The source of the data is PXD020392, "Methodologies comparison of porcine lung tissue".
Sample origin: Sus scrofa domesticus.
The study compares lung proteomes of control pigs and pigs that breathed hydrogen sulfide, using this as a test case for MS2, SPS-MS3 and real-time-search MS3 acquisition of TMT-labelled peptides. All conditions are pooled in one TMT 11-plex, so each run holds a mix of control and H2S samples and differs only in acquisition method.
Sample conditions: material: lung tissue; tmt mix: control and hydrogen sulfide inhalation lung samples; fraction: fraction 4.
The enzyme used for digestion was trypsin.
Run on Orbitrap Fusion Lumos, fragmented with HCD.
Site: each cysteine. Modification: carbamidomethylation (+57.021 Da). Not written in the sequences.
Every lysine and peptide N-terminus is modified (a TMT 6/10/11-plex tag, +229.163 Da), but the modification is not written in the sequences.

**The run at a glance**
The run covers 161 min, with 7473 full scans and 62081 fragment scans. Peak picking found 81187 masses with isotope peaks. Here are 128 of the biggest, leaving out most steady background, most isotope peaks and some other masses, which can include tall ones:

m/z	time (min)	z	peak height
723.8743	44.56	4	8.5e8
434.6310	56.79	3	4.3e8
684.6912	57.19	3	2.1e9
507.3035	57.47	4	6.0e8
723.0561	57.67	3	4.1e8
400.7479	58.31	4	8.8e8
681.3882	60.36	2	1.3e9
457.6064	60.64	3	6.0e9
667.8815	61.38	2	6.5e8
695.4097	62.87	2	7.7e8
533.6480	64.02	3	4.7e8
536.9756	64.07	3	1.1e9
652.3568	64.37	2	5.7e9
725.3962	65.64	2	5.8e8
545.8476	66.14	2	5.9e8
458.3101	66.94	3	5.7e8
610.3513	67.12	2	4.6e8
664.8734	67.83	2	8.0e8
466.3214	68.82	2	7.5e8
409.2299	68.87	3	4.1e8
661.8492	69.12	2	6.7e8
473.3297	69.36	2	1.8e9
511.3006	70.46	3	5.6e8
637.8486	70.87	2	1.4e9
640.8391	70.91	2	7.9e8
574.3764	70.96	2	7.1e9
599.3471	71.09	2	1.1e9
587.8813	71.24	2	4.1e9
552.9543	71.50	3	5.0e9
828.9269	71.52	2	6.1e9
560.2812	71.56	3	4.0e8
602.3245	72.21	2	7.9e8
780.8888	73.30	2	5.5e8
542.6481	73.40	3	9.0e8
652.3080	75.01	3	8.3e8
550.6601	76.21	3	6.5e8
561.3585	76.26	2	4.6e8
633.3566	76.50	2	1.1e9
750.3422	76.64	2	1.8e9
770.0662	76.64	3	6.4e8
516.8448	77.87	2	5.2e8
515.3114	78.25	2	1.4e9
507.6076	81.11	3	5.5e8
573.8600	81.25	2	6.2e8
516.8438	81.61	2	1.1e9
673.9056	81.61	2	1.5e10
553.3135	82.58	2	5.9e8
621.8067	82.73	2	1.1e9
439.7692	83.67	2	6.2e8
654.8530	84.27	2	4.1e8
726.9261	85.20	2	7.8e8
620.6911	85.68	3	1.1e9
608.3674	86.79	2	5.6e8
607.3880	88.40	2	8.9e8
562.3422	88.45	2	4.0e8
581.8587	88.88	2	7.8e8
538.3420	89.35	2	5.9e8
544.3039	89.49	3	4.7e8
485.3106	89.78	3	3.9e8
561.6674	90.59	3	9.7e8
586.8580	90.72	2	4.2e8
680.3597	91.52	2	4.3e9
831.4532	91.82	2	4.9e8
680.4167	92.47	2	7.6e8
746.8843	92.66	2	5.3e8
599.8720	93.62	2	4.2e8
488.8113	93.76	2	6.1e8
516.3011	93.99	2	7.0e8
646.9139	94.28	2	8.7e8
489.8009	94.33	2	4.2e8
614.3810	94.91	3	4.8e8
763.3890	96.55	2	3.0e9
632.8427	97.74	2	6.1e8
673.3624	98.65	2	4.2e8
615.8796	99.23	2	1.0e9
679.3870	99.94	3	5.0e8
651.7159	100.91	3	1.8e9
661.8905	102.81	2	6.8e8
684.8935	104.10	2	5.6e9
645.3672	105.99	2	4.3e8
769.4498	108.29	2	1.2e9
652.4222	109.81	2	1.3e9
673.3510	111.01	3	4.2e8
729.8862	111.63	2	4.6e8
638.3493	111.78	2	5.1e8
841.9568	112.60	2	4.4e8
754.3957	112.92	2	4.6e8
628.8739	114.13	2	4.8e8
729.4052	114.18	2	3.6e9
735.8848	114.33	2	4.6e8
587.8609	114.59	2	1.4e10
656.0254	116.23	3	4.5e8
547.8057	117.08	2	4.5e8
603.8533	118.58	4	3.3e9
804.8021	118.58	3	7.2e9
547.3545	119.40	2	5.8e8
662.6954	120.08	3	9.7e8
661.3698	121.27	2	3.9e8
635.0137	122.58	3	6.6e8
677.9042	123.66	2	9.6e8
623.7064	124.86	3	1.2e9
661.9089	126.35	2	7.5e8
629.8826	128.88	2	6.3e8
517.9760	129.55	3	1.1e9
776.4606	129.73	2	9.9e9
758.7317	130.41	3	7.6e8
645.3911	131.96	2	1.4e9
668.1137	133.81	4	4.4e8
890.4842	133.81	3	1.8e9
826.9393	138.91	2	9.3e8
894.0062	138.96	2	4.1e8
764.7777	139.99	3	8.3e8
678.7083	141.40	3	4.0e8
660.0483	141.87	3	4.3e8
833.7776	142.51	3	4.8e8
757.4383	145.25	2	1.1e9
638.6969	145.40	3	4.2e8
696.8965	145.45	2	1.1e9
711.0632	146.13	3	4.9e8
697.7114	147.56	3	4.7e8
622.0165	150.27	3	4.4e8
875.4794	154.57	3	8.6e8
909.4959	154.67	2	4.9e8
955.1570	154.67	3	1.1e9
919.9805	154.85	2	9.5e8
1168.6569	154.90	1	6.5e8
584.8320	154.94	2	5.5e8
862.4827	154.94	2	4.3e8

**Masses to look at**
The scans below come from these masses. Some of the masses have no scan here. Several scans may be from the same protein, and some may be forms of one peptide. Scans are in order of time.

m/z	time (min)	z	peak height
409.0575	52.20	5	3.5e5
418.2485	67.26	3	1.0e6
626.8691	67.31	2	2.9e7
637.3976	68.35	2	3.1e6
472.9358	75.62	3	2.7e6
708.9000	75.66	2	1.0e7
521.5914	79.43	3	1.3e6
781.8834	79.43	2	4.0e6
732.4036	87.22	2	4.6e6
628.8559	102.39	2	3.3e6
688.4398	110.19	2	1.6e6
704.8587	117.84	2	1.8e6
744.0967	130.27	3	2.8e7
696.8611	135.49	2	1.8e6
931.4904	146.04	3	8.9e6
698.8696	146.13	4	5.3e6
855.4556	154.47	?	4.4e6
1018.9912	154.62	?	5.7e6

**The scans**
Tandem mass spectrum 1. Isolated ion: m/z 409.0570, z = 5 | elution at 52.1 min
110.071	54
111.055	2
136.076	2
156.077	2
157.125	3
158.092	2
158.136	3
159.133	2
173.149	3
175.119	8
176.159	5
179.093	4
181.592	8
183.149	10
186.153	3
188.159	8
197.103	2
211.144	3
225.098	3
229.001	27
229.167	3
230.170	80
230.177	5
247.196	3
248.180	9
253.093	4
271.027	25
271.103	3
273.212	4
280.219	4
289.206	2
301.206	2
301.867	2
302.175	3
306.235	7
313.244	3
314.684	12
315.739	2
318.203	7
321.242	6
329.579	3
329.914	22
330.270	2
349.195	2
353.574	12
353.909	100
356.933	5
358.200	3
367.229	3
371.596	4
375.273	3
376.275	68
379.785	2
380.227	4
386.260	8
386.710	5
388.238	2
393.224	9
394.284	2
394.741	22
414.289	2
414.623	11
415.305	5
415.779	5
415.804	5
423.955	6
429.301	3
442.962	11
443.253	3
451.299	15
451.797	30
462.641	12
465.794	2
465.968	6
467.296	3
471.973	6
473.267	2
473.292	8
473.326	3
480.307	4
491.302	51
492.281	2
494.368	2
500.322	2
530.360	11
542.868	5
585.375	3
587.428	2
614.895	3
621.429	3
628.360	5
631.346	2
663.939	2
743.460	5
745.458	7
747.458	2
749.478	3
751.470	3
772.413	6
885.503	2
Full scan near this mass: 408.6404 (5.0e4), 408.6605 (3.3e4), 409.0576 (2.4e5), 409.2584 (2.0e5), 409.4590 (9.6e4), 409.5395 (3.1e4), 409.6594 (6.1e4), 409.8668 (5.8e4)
ID: KKDPIGSHDK (99%)
Protein: A-kinase anchor protein 1, mitochondrial (AKAP1, E7FLX9)
Assigned peaks: {"376.275": "y1 +K", "491.302": "y2 +D", "628.360": "y3 +H", "314.684": "y3²⁺", "358.200": "y4²⁺ +S", "772.413": "y5 +G", "386.710": "y5²⁺", "885.503": "y6 +I", "443.253": "y6²⁺", "587.428": "b1 +K", "530.360": "b3²⁺ +KD", "353.909": "b3³⁺", "386.260": "b4³⁺ +P", "423.955": "b5³⁺ +I", "663.939": "b6²⁺ +G", "442.962": "b6³⁺", "471.973": "b7³⁺ +S", "473.292": "y2-H2O", "349.195": "y4-H2O²⁺", "183.149": "internal-PI-CO", "197.103": "internal-SH-CO", "211.144": "internal-PI", "225.098": "internal-SH", "253.093": "internal-HD", "110.071": "immonium H", "230.170": "whole tag"}

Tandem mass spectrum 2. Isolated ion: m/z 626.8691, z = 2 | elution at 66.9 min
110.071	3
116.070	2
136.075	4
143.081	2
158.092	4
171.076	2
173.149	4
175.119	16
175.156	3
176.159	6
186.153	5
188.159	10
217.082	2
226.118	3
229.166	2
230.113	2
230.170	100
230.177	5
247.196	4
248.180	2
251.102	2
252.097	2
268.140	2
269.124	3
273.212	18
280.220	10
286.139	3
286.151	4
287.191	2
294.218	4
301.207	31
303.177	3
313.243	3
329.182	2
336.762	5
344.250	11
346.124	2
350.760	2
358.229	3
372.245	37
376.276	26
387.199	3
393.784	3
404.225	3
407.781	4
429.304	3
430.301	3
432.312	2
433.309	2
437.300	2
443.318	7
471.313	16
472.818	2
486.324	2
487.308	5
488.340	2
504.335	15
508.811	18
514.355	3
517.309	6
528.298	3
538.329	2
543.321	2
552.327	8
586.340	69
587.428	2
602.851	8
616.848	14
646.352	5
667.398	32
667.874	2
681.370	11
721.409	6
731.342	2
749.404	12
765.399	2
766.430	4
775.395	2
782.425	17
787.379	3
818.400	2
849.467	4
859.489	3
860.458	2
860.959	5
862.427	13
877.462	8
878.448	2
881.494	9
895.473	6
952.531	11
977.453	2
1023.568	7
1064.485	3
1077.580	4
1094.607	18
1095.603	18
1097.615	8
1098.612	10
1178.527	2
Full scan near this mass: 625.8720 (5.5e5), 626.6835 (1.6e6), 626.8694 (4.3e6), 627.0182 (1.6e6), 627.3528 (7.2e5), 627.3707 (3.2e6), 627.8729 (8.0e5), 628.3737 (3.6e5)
ID: AAVDYQK (99%)
Protein: S-adenosylmethionine synthase (MAT2A, A0A4X1W070)
Assigned peaks: {"376.276": "y1 +K", "504.335": "y2 +Q", "667.398": "y3 +Y", "782.425": "y4 +D", "881.494": "y5 +V", "952.531": "y6 +A", "301.207": "b1 +A", "372.245": "b2 +A", "471.313": "b3 +V", "586.340": "b4 +D", "749.404": "b5 +Y", "877.462": "b6 +Q", "486.324": "y2-H2O", "487.308": "y2-NH3", "765.399": "y4-NH3", "273.212": "a1", "344.250": "a2", "443.318": "a3", "721.409": "a5", "849.467": "a6", "286.139": "internal-AVD", "136.075": "immonium Y", "230.170": "whole tag"}
Looks chimeric with: KINSDSEELTQR (3+, m/z 626.68): y1 175.119, y2 303.177, y3 404.225, y4 517.309, y5 646.352, y6 775.395, y7 862.427, y8 977.453, y9 1064.485, y10 1178.527

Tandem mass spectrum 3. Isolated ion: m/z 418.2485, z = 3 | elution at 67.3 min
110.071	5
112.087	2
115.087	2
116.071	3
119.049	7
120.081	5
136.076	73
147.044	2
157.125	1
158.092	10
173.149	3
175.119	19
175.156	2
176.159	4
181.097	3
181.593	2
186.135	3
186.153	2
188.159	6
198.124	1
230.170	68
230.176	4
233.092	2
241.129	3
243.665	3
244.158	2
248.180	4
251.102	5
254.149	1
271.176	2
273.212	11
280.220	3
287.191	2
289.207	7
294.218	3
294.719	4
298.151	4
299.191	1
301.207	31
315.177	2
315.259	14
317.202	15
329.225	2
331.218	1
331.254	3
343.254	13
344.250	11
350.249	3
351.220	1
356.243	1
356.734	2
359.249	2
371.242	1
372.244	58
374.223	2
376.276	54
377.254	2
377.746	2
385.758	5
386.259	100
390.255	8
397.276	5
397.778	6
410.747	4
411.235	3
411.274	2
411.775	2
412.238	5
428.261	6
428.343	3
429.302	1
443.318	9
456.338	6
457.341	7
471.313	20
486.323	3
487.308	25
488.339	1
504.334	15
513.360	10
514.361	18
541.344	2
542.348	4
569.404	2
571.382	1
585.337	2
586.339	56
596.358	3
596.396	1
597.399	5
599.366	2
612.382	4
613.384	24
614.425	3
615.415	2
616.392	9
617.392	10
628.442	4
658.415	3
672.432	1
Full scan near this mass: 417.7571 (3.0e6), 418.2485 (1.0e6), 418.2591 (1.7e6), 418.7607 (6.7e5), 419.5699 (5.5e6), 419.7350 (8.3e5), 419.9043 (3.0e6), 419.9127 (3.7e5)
The same neutral mass as scan 2, in a different charge state and at about the same time. Shared peaks include scan 2's b1, b2, b3, b4, y1 and y2.
ID: AAVDYQK (95%)
Protein: S-adenosylmethionine synthase (MAT2A, A0A4X1W070)
Assigned peaks: {"376.276": "y1 +K", "504.334": "y2 +Q", "301.207": "b1 +A", "372.244": "b2 +A", "471.313": "b3 +V", "586.339": "b4 +D", "359.249": "y1-NH3", "486.323": "y2-H2O", "487.308": "y2-NH3", "244.158": "y2-NH3²⁺", "273.212": "a1", "344.250": "a2", "443.318": "a3", "136.076": "immonium Y", "230.170": "whole tag"}

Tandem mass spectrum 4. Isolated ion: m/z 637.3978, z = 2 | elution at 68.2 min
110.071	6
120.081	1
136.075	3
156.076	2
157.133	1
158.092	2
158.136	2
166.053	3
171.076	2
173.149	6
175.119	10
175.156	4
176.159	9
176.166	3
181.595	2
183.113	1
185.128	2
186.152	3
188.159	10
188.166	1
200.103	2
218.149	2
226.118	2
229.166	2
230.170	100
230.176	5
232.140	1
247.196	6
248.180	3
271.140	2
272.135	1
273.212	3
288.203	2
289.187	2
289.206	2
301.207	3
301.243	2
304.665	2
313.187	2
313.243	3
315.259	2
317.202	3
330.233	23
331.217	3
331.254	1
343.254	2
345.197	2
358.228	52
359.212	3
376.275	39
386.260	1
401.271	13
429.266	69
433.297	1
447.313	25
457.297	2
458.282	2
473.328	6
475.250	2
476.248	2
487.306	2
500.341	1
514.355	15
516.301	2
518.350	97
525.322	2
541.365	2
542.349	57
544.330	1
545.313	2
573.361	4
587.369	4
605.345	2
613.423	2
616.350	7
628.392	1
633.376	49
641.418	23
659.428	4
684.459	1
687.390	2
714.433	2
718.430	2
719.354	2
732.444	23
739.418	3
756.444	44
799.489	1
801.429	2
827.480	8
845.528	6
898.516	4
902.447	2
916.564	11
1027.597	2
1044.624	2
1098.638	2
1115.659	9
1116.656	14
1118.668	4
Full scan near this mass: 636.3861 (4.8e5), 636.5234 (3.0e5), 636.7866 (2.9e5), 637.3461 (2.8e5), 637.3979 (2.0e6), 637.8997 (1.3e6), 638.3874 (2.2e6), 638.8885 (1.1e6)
ID: QAIVN[Deamidated]AAK (99%)
Protein: Copine-3 (WWP1, A0A8D1GC38)
Assigned peaks: {"376.275": "y1 +K", "447.313": "y2 +A", "518.350": "y3 +A", "633.376": "y4 +N[Deamidated]", "732.444": "y5 +V", "845.528": "y6 +I", "916.564": "y7 +A", "358.228": "b1 +Q", "429.266": "b2 +A", "542.349": "b3 +I", "641.418": "b4 +V", "756.444": "b5 +N[Deamidated]", "827.480": "b6 +A", "898.516": "b7 +A", "500.341": "y3-H2O", "616.350": "y4-NH3", "525.322": "b3-NH3", "739.418": "b5-NH3", "330.233": "a1", "401.271": "a2", "514.355": "a3", "613.423": "a4", "799.489": "a6", "628.392": "precursor-H2O²⁺", "157.133": "internal-AI-CO", "185.128": "internal-AI", "230.170": "whole tag"}

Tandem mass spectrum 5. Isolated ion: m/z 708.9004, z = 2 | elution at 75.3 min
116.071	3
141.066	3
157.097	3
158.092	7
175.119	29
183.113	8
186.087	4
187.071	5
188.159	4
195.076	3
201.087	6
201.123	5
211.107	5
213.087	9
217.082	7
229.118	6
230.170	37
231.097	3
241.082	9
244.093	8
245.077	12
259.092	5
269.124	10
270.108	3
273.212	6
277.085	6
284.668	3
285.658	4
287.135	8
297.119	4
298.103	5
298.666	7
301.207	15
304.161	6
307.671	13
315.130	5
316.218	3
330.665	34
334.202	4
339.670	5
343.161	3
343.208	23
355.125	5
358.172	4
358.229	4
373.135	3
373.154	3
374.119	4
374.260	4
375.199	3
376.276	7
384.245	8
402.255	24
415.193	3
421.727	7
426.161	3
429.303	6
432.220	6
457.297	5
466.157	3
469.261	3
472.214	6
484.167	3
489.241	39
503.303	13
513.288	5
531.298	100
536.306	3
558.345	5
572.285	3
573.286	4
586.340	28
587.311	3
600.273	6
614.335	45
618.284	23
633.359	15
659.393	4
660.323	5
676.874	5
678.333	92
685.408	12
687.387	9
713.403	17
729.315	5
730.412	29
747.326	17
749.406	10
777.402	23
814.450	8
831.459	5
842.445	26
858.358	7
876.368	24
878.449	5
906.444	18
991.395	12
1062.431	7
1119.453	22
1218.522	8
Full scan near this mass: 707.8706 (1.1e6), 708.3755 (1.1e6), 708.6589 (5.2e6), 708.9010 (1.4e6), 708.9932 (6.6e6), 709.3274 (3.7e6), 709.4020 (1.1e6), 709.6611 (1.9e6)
ID: NLETPPCK (90%)
Protein: Adenylate kinase 3 (AK2, A0A8D0WAT3)
Assigned peaks: {"376.276": "y1 +K", "536.306": "y2 +C", "633.359": "y3 +P", "730.412": "y4 +P", "831.459": "y5 +T", "457.297": "b2 +NL", "586.340": "b3 +E", "687.387": "b4 +T", "316.218": "a1", "429.303": "a2", "558.345": "a3", "659.393": "a4", "230.170": "whole tag"}

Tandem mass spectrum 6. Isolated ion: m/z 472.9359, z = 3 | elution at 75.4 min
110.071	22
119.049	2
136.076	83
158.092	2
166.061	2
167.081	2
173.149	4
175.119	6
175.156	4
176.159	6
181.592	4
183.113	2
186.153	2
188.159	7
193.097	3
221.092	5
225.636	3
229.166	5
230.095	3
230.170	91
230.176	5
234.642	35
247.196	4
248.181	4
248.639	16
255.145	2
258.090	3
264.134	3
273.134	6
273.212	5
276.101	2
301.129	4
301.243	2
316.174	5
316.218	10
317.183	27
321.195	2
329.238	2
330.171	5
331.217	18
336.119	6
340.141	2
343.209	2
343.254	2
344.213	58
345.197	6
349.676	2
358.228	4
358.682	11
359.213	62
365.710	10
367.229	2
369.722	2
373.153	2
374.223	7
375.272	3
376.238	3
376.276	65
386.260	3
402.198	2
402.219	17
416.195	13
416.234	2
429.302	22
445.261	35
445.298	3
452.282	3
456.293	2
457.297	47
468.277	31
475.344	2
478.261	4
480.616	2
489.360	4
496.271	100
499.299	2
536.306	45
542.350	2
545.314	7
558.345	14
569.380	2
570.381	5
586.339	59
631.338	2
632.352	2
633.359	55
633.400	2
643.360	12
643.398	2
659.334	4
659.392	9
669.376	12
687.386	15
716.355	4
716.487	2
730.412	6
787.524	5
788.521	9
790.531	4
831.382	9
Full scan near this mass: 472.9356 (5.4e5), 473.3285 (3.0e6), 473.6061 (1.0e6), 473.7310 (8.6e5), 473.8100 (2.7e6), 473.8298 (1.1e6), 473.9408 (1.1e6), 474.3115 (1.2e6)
Same neutral mass as scan 5, at another charge and at about the same time. The peaks in common include scan 5's b2, b3, b4, y1, y2, y3 and y4.
ID: NLETPPCK (99%)
Protein: Adenylate kinase 3 (AK2, A0A8D0WAT3)
Assigned peaks: {"376.276": "y1 +K", "536.306": "y2 +C", "633.359": "y3 +P", "317.183": "y3²⁺", "730.412": "y4 +P", "365.710": "y4²⁺", "416.234": "y5²⁺ +T", "344.213": "b1 +N", "457.297": "b2 +L", "586.339": "b3 +E", "687.386": "b4 +T", "669.376": "b4-H2O", "316.218": "a1", "429.302": "a2", "558.345": "a3", "659.392": "a4", "230.170": "whole tag"}

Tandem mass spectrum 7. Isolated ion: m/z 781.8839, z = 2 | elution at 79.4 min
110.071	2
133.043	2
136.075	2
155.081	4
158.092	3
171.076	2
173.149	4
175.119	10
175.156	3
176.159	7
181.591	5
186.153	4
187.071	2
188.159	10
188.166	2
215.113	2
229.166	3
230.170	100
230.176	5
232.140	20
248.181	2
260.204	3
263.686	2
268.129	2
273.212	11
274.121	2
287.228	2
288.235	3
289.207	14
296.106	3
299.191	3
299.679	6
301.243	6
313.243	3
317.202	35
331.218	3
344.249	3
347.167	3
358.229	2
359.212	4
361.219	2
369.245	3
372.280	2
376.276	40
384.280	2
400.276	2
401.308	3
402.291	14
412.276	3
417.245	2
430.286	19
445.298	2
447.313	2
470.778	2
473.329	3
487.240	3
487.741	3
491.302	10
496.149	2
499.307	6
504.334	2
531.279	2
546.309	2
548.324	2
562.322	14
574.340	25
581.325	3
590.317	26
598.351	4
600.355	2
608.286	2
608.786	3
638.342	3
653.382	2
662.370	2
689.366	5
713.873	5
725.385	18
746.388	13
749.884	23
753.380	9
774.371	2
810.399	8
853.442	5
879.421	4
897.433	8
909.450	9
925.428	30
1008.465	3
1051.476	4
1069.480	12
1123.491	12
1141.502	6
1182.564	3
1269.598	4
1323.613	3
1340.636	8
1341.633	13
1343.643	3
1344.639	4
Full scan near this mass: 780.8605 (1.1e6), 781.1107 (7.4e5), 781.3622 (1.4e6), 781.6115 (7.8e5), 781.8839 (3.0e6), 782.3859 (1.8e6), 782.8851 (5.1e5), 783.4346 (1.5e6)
ID: SLCYGDM[Oxidation]DK (99%)
Protein: Copine-3 (WWP1, A0A8D1GC38)
Assigned peaks: {"376.276": "y1 +K", "491.302": "y2 +D", "638.342": "y3 +M[Oxidation]", "317.202": "b1 +S", "430.286": "b2 +L", "590.317": "b3 +C", "753.380": "b4 +Y", "810.399": "b5 +G", "925.428": "b6 +D", "574.340": "y3-CH4SO", "689.366": "y4-CH4SO", "746.388": "y5-CH4SO", "909.450": "y6-CH4SO", "1069.480": "y7-CH4SO", "1182.564": "y8-CH4SO", "412.276": "b2-H2O", "1008.465": "b7-CH4SO", "1123.491": "b8-CH4SO", "289.207": "a1", "402.291": "a2", "562.322": "a3", "725.385": "a4", "897.433": "a6", "749.884": "precursor-CH4SO²⁺", "496.149": "internal-CYGD", "133.043": "immonium C(cam)", "136.075": "immonium Y", "230.170": "whole tag"}

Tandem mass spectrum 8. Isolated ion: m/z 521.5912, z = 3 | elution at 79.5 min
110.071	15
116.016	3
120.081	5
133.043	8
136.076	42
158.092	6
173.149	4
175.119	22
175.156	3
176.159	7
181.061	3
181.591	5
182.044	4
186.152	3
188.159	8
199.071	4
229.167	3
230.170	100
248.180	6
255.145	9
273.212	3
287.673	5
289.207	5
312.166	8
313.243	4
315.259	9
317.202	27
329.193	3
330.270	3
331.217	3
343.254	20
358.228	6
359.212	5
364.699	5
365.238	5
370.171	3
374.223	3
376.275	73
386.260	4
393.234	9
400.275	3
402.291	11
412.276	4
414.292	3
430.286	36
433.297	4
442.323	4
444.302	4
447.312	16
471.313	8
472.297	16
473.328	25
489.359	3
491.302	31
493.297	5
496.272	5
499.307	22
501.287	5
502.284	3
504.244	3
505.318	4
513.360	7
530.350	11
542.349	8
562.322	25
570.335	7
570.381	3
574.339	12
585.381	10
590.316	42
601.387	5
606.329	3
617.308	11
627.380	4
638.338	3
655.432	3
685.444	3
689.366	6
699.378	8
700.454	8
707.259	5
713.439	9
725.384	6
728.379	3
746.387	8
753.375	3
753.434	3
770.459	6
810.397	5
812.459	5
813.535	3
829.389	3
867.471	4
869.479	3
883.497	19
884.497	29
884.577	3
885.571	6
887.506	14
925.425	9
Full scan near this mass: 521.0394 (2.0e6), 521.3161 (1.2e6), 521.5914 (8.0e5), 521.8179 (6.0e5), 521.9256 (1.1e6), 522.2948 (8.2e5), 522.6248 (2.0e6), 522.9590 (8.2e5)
The same neutral mass as scan 7, at another charge and at about the same time. Shared peaks include scan 7's b2, b3, b4, b5, b6, y1, y2 and y3.
ID: SLCYGDM[Oxidation]DK (99%)
Protein: Copine-3 (WWP1, A0A8D1GC38)
Assigned peaks: {"376.275": "y1 +K", "491.302": "y2 +D", "638.338": "y3 +M[Oxidation]", "317.202": "b1 +S", "430.286": "b2 +L", "590.316": "b3 +C", "753.375": "b4 +Y", "810.397": "b5 +G", "925.425": "b6 +D", "574.339": "y3-CH4SO", "689.366": "y4-CH4SO", "746.387": "y5-CH4SO", "412.276": "b2-H2O", "289.207": "a1", "402.291": "a2", "562.322": "a3", "725.384": "a4", "133.043": "immonium C(cam)", "136.076": "immonium Y", "230.170": "whole tag"}

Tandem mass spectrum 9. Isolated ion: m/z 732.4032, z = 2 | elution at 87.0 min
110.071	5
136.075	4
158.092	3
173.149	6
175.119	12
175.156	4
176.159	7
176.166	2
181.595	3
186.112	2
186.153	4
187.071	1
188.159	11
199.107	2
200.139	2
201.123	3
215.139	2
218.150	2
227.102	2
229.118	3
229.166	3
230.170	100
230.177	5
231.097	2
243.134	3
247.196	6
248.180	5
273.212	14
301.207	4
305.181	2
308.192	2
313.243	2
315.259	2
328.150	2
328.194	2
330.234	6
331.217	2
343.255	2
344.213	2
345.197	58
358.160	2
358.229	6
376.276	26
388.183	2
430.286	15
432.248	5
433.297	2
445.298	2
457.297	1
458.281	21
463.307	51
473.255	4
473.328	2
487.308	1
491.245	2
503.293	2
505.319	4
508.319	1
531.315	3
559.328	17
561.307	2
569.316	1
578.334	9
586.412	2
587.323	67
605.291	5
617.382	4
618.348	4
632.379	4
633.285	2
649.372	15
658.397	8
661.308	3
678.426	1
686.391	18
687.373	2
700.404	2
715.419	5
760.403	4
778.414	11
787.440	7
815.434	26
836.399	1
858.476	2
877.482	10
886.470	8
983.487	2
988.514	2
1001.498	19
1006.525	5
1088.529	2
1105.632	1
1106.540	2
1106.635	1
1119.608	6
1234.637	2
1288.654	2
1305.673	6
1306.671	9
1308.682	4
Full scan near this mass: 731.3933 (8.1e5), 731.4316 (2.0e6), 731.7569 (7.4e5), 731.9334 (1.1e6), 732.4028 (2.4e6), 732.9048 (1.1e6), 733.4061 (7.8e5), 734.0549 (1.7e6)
ID: DLEVEADSK (99%)
Protein: Cell growth-regulating nucleolar protein (LYAR, A0A4X1SH49)
Assigned peaks: {"376.276": "y1 +K", "463.307": "y2 +S", "578.334": "y3 +D", "649.372": "y4 +A", "778.414": "y5 +E", "877.482": "y6 +V", "1006.525": "y7 +E", "1119.608": "y8 +L", "345.197": "b1 +D", "458.281": "b2 +L", "587.323": "b3 +E", "686.391": "b4 +V", "815.434": "b5 +E", "886.470": "b6 +A", "1001.498": "b7 +D", "1088.529": "b8 +S", "445.298": "y2-H2O", "561.307": "y3-NH3", "760.403": "y5-H2O", "988.514": "y7-H2O", "569.316": "b3-H2O", "983.487": "b7-H2O", "430.286": "a2", "559.328": "a3", "658.397": "a4", "787.440": "a5", "858.476": "a6", "187.071": "internal-AD", "201.123": "internal-EV-CO", "215.139": "internal-LE-CO", "229.118": "internal-EV", "243.134": "internal-LE", "358.160": "internal-EVE", "230.170": "whole tag"}

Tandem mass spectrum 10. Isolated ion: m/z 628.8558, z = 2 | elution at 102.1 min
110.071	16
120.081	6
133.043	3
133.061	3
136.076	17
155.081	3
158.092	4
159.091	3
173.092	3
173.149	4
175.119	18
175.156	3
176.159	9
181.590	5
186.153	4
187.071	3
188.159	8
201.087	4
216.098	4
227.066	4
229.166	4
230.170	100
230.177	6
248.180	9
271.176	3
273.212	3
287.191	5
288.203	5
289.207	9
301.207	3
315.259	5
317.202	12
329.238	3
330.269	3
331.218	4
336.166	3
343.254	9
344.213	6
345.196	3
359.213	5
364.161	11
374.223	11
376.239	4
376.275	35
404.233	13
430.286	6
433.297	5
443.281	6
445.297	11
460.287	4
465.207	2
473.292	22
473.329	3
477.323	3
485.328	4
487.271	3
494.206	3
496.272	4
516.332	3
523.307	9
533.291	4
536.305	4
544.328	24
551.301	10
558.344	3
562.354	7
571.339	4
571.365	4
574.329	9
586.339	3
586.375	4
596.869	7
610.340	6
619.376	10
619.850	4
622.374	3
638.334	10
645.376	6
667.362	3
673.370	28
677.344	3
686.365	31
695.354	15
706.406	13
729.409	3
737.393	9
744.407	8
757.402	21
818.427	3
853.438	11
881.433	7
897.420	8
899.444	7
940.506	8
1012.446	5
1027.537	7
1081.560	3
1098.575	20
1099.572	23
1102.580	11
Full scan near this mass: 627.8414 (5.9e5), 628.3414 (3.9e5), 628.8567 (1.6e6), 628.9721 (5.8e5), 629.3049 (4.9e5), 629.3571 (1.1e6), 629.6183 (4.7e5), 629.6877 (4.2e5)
ID: SSFSGWK (99%)
Protein: Testis-expressed protein 10 (TEX10, A0A5G2R3S9)
Assigned peaks: {"376.275": "y1 +K", "562.354": "y2 +W", "619.376": "y3 +G", "706.406": "y4 +S", "940.506": "y6 +SF", "317.202": "b1 +S", "404.233": "b2 +S", "551.301": "b3 +F", "638.334": "b4 +S", "695.354": "b5 +G", "881.433": "b6 +W", "345.196": "y4-NH3²⁺", "533.291": "b3-H2O", "677.344": "b5-H2O", "289.207": "a1", "376.239": "a2", "523.307": "a3", "610.340": "a4", "667.362": "a5", "853.438": "a6", "619.850": "precursor-H2O²⁺", "120.081": "immonium F", "159.091": "immonium W", "230.170": "whole tag"}
Looks chimeric with: GSVAEAEDCYNTALR (3+, m/z 628.97): y1 175.119, y2 288.203, b2 374.223, y4 460.287, b3 473.292, b4 544.328, y5 574.329, b5 673.370, y6 737.393, b6 744.407, y7 897.420, y8 1012.446

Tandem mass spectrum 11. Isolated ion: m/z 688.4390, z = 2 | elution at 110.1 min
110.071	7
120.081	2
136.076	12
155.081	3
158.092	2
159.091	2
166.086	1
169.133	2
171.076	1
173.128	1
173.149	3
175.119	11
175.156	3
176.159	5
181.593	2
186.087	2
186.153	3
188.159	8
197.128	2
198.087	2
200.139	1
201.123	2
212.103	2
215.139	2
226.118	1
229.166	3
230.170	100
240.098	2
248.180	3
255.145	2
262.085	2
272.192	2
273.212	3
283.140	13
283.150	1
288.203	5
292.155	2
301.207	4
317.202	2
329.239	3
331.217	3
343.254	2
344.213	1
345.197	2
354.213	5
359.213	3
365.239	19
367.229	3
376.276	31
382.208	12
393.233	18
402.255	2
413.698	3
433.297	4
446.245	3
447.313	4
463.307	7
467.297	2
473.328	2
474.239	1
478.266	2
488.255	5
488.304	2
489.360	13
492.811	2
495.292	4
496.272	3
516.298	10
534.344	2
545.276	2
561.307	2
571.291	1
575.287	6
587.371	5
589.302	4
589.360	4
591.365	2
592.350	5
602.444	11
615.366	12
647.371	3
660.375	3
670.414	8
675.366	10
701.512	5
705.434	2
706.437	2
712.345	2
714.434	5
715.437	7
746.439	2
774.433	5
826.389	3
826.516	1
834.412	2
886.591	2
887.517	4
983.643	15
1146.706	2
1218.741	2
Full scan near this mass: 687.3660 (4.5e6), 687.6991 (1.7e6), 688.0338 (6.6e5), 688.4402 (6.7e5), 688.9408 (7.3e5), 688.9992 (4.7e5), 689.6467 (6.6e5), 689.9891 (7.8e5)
ID: YPGQVILK (99%)
Protein: WH2 domain-containing protein (JMY, A0A8D0PV54)
Assigned peaks: {"376.276": "y1 +K", "489.360": "y2 +L", "602.444": "y3 +I", "701.512": "y4 +V", "886.591": "y6 +GQ", "983.643": "y7 +P", "393.233": "b1 +Y", "675.366": "b4 +PGQ", "774.433": "b5 +V", "887.517": "b6 +I", "365.239": "a1", "647.371": "a4", "746.439": "a5", "283.140": "internal-PGQ", "382.208": "internal-PGQV", "495.292": "internal-PGQVI", "136.076": "immonium Y", "230.170": "whole tag"}
Looks chimeric with: ATNVVM[Oxidation]NYSEIESK (3+, m/z 687.03): b2 402.255, y2 463.307, b3 516.298, y3 592.350, b4 615.366, y4 705.434, b5 714.434

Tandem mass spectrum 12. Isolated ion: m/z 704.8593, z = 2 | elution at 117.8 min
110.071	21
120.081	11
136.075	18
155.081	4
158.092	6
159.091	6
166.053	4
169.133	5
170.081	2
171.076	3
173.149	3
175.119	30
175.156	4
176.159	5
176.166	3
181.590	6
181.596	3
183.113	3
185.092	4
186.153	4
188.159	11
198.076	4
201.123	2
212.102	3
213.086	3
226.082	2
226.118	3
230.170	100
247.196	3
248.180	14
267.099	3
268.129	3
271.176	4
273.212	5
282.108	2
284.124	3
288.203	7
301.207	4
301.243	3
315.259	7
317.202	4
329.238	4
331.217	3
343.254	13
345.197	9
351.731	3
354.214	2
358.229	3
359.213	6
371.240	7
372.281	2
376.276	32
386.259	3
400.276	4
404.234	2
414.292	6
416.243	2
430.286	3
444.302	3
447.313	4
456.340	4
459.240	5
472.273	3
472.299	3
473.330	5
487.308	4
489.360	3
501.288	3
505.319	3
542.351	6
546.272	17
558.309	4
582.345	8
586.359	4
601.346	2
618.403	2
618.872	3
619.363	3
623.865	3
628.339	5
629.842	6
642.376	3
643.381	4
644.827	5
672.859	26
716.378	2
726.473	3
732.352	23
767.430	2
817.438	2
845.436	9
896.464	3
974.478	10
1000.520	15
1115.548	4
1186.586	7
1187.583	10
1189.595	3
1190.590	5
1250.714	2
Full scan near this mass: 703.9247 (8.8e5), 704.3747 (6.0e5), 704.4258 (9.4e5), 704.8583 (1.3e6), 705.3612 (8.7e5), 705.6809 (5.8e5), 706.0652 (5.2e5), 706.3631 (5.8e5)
ID: DSNWIEM[Oxidation]IR (98%)
Protein: Testis-expressed protein 10 (TEX10, A0A5G2R3S9)
Assigned peaks: {"175.119": "y1 +R", "288.203": "y2 +I", "345.197": "b1 +D", "546.272": "b3 +SN", "732.352": "b4 +W", "845.436": "b5 +I", "974.478": "b6 +E", "158.092": "y1-NH3", "271.176": "y2-NH3", "371.240": "y3-CH4SO", "1000.520": "y8-CH4SO", "317.202": "a1", "404.234": "a2", "817.438": "a5", "672.859": "precursor-CH4SO²⁺", "159.091": "immonium W", "230.170": "whole tag"}

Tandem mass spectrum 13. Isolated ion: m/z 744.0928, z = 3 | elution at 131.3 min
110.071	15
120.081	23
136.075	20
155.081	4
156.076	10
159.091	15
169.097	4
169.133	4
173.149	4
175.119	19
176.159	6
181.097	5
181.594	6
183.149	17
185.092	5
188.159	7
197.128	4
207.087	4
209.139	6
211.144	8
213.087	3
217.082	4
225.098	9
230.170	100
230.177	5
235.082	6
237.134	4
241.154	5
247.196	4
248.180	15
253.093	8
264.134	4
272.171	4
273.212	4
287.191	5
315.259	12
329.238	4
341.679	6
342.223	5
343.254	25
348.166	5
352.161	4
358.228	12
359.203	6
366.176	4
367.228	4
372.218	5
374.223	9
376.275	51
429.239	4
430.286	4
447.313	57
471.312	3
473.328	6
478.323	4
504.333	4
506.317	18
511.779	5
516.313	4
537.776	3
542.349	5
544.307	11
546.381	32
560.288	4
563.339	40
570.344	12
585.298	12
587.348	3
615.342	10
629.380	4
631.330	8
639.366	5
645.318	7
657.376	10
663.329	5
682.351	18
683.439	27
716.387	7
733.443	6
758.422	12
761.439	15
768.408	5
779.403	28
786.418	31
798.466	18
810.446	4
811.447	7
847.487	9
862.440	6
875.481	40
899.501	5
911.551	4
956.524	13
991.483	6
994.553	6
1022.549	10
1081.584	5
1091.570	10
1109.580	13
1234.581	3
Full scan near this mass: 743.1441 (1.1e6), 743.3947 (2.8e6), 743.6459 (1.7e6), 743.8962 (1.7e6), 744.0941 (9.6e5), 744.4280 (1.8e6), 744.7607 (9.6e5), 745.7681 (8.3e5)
ID: LYGPTNFSPIIN[Deamidated]HVAK (90%)
Protein: Copine-3 (WWP1, A0A8D1GC38)
Assigned peaks: {"376.275": "y1 +K", "447.313": "y2 +A", "546.381": "y3 +V", "683.439": "y4 +H", "342.223": "y4²⁺", "798.466": "y5 +N[Deamidated]", "911.551": "y6 +I", "343.254": "b1 +L", "506.317": "b2 +Y", "563.339": "b3 +G", "761.439": "b5 +PT", "875.481": "b6 +N", "1022.549": "b7 +F", "1109.580": "b8 +S", "430.286": "y2-NH3", "1091.570": "b8-H2O", "315.259": "a1", "478.323": "a2", "733.443": "a5", "847.487": "a6", "994.553": "a7", "1081.584": "a8", "155.081": "internal-GP", "183.149": "internal-PI-CO", "185.092": "internal-SP", "209.139": "internal-HV-CO", "211.144": "internal-PI", "225.098": "internal-N[Deamidated]H-CO", "237.134": "internal-HV", "253.093": "internal-N[Deamidated]H", "352.161": "internal-N[Deamidated]HV", "366.176": "internal-IN[Deamidated]H", "110.071": "immonium H", "120.081": "immonium F", "136.075": "immonium Y", "230.170": "whole tag"}

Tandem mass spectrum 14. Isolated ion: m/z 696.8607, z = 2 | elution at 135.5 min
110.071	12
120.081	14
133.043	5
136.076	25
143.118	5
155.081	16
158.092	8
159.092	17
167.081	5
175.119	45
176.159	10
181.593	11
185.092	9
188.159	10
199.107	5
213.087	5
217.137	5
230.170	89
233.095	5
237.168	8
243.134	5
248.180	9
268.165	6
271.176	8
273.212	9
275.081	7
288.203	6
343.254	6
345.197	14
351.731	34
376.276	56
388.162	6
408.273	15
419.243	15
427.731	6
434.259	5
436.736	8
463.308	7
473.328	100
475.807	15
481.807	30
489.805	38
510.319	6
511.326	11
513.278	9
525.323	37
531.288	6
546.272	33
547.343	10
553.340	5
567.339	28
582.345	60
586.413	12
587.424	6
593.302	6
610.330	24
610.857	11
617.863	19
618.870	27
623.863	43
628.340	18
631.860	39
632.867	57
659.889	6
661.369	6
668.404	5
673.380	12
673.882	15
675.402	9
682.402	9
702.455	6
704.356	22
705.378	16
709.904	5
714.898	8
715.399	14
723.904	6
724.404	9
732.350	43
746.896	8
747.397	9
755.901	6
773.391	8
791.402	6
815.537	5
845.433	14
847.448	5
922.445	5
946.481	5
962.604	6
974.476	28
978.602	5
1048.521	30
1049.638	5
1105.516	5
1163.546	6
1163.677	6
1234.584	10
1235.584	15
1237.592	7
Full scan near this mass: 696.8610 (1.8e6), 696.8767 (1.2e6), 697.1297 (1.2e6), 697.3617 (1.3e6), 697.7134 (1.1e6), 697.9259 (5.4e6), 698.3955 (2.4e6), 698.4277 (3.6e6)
Against scan 12, the neutral mass is about 16.00 Da lighter. Recurring here: that scan's b1, b3, b4, b5, b6, y1 and y2.
ID: DSNWIEMIR (99%)
Protein: Testis-expressed protein 10 (TEX10, A0A5G2R3S9)
Assigned peaks: {"175.119": "y1 +R", "288.203": "y2 +I", "419.243": "y3 +M", "661.369": "y5 +IE", "847.448": "y6 +W", "1048.521": "y8 +SN", "345.197": "b1 +D", "546.272": "b3 +SN", "732.350": "b4 +W", "845.433": "b5 +I", "974.476": "b6 +E", "1105.516": "b7 +M", "158.092": "y1-NH3", "271.176": "y2-NH3", "704.356": "a4", "946.481": "a6", "159.092": "immonium W", "230.170": "whole tag"}

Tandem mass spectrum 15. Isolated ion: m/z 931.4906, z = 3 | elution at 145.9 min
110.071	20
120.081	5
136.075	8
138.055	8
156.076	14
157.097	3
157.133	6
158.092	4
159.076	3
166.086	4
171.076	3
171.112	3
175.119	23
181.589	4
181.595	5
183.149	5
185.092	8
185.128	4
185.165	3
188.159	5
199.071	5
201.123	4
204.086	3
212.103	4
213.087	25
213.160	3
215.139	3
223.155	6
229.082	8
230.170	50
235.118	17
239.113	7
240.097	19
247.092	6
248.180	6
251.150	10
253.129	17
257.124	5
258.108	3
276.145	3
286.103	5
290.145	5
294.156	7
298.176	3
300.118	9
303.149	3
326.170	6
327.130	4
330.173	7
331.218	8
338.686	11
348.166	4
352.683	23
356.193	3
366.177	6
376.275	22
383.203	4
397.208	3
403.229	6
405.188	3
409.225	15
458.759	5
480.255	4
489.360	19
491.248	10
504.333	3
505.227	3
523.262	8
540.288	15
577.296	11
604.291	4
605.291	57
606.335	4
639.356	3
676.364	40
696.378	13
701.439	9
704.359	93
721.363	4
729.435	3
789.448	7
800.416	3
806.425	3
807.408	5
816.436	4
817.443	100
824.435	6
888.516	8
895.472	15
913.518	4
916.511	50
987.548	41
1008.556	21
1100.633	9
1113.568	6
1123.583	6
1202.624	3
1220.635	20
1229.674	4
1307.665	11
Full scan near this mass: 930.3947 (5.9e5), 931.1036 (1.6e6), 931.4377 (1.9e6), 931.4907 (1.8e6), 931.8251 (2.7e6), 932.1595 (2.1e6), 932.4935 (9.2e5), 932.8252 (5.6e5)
ID: TCNVLVALEQQSPDIAQGVHLDR (99%)
Protein: S-adenosylmethionine synthase (MAT2A, A0A4X1W070)
Assigned peaks: {"175.119": "y1 +R", "290.145": "y2 +D", "403.229": "y3 +L", "540.288": "y4 +H", "639.356": "y5 +V", "696.378": "y6 +G", "824.435": "y7 +Q", "895.472": "y8 +A", "1008.556": "y9 +I", "1123.583": "y10 +D", "1220.635": "y11 +P", "1307.665": "y12 +S", "331.218": "b1 +T", "491.248": "b2 +C", "605.291": "b3 +N", "704.359": "b4 +V", "817.443": "b5 +L", "916.511": "b6 +V", "987.548": "b7 +A", "1100.633": "b8 +L", "1229.674": "b9 +E", "158.092": "y1-NH3", "523.262": "y4-NH3", "806.425": "y7-H2O", "807.408": "y7-NH3", "1202.624": "y11-H2O", "800.416": "b5-NH3", "577.296": "a3", "676.364": "a4", "789.448": "a5", "888.516": "a6", "157.097": "internal-GV", "157.133": "internal-AL-CO", "171.112": "internal-VA", "185.092": "internal-SP", "185.128": "internal-AL", "185.165": "internal-VL-CO", "213.087": "internal-PD", "213.160": "internal-VL", "223.155": "internal-HL-CO", "240.097": "internal-EQ-H2O", "251.150": "internal-HL", "257.124": "internal-QQ", "258.108": "internal-EQ", "294.156": "internal-GVH", "300.118": "internal-SPD", "326.170": "internal-PDI", "356.193": "internal-AQGV", "366.177": "internal-HLD", "397.208": "internal-PDIA", "110.071": "immonium H", "230.170": "whole tag"}

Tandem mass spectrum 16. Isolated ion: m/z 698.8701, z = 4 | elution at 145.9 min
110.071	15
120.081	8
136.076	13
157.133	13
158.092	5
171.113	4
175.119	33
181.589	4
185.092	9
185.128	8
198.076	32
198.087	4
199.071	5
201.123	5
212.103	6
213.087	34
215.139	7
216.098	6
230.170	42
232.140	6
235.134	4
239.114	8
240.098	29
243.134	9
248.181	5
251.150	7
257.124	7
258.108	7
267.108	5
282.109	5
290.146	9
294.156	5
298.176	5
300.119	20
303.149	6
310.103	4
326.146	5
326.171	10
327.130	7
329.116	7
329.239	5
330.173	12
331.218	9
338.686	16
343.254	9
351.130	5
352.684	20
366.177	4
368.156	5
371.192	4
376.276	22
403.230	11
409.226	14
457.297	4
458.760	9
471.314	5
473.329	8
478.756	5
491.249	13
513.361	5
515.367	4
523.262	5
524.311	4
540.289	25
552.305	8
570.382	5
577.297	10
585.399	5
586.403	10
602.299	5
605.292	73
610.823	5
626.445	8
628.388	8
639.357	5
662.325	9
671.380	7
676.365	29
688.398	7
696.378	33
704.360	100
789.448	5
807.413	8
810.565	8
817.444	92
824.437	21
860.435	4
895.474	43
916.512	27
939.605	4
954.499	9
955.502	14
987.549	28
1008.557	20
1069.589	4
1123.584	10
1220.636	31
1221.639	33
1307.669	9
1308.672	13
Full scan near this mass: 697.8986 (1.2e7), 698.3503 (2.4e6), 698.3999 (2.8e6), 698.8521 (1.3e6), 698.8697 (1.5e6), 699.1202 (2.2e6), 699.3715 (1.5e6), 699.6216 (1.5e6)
The same neutral mass as scan 15, at another charge and at about the same time. Recurring here: scan 15's y5, y6, y7, y8, y9, y10, y11 and y12.
ID: TCNVLVALEQQSPDIAQGVHLDR (99%)
Protein: S-adenosylmethionine synthase (MAT2A, A0A4X1W070)
Assigned peaks: {"175.119": "y1 +R", "290.146": "y2 +D", "403.230": "y3 +L", "540.289": "y4 +H", "639.357": "y5 +V", "696.378": "y6 +G", "824.437": "y7 +Q", "895.474": "y8 +A", "1008.557": "y9 +I", "1123.584": "y10 +D", "1220.636": "y11 +P", "610.823": "y11²⁺", "1307.669": "y12 +S", "331.218": "b1 +T", "491.249": "b2 +C", "605.292": "b3 +N", "704.360": "b4 +V", "817.444": "b5 +L", "916.512": "b6 +V", "987.549": "b7 +A", "158.092": "y1-NH3", "523.262": "y4-NH3", "807.413": "y7-NH3", "577.297": "a3", "676.365": "a4", "789.448": "a5", "157.133": "internal-AL-CO", "171.113": "internal-VA", "185.092": "internal-SP", "185.128": "internal-AL", "198.087": "internal-QS-H2O", "213.087": "internal-PD", "215.139": "internal-LE-CO", "216.098": "internal-QS", "240.098": "internal-EQ-H2O", "243.134": "internal-LE", "251.150": "internal-HL", "257.124": "internal-QQ", "258.108": "internal-EQ", "282.109": "internal-SPD-H2O", "294.156": "internal-GVH", "300.119": "internal-SPD", "326.171": "internal-PDI", "366.177": "internal-HLD", "371.192": "internal-LEQ", "110.071": "immonium H", "230.170": "whole tag", "1221.639": "y11 isotope", "1308.672": "y12 isotope"}

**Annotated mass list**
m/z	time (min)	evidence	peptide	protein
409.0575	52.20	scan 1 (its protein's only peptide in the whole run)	KKDPIGSHDK	AKAP1 (rests on one peptide)
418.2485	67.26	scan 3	AAVDYQK	MAT2A
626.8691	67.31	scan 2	AAVDYQK	MAT2A
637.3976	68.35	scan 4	QAIVN[Deamidated]AAK	WWP1
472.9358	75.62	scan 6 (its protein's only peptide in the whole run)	NLETPPCK	AK2 (rests on one peptide)
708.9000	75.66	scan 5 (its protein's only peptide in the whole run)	NLETPPCK	AK2 (rests on one peptide)
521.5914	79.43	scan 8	SLCYGDM[Oxidation]DK	WWP1
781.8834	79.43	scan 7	SLCYGDM[Oxidation]DK	WWP1
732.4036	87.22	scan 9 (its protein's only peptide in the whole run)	DLEVEADSK	LYAR (rests on one peptide)
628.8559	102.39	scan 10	SSFSGWK	TEX10
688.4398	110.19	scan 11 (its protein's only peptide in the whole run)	YPGQVILK	JMY (rests on one peptide)
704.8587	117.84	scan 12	DSNWIEM[Oxidation]IR	TEX10
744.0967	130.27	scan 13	LYGPTNFSPIIN[Deamidated]HVAK	WWP1
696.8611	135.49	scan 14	DSNWIEMIR	TEX10
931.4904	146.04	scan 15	TCNVLVALEQQSPDIAQGVHLDR	MAT2A
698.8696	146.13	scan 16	TCNVLVALEQQSPDIAQGVHLDR	MAT2A
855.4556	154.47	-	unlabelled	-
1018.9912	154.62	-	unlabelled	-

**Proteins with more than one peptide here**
- Scans 2, 3, 15 and 16: 2 peptides of S-adenosylmethionine synthase (MAT2A, A0A4X1W070). These scans cover residues 75-81 and 103-125 of its 413 residues.
- Scans 4, 7, 8 and 13: 3 peptides of Copine-3 (WWP1, A0A8D1GC38). These scans cover residues 238-246, 429-444 and 477-484 of its 571 residues.
- Scans 10, 12 and 14: 2 peptides of Testis-expressed protein 10 (TEX10, A0A5G2R3S9). These scans cover residues 495-503 and 703-709 of its 971 residues.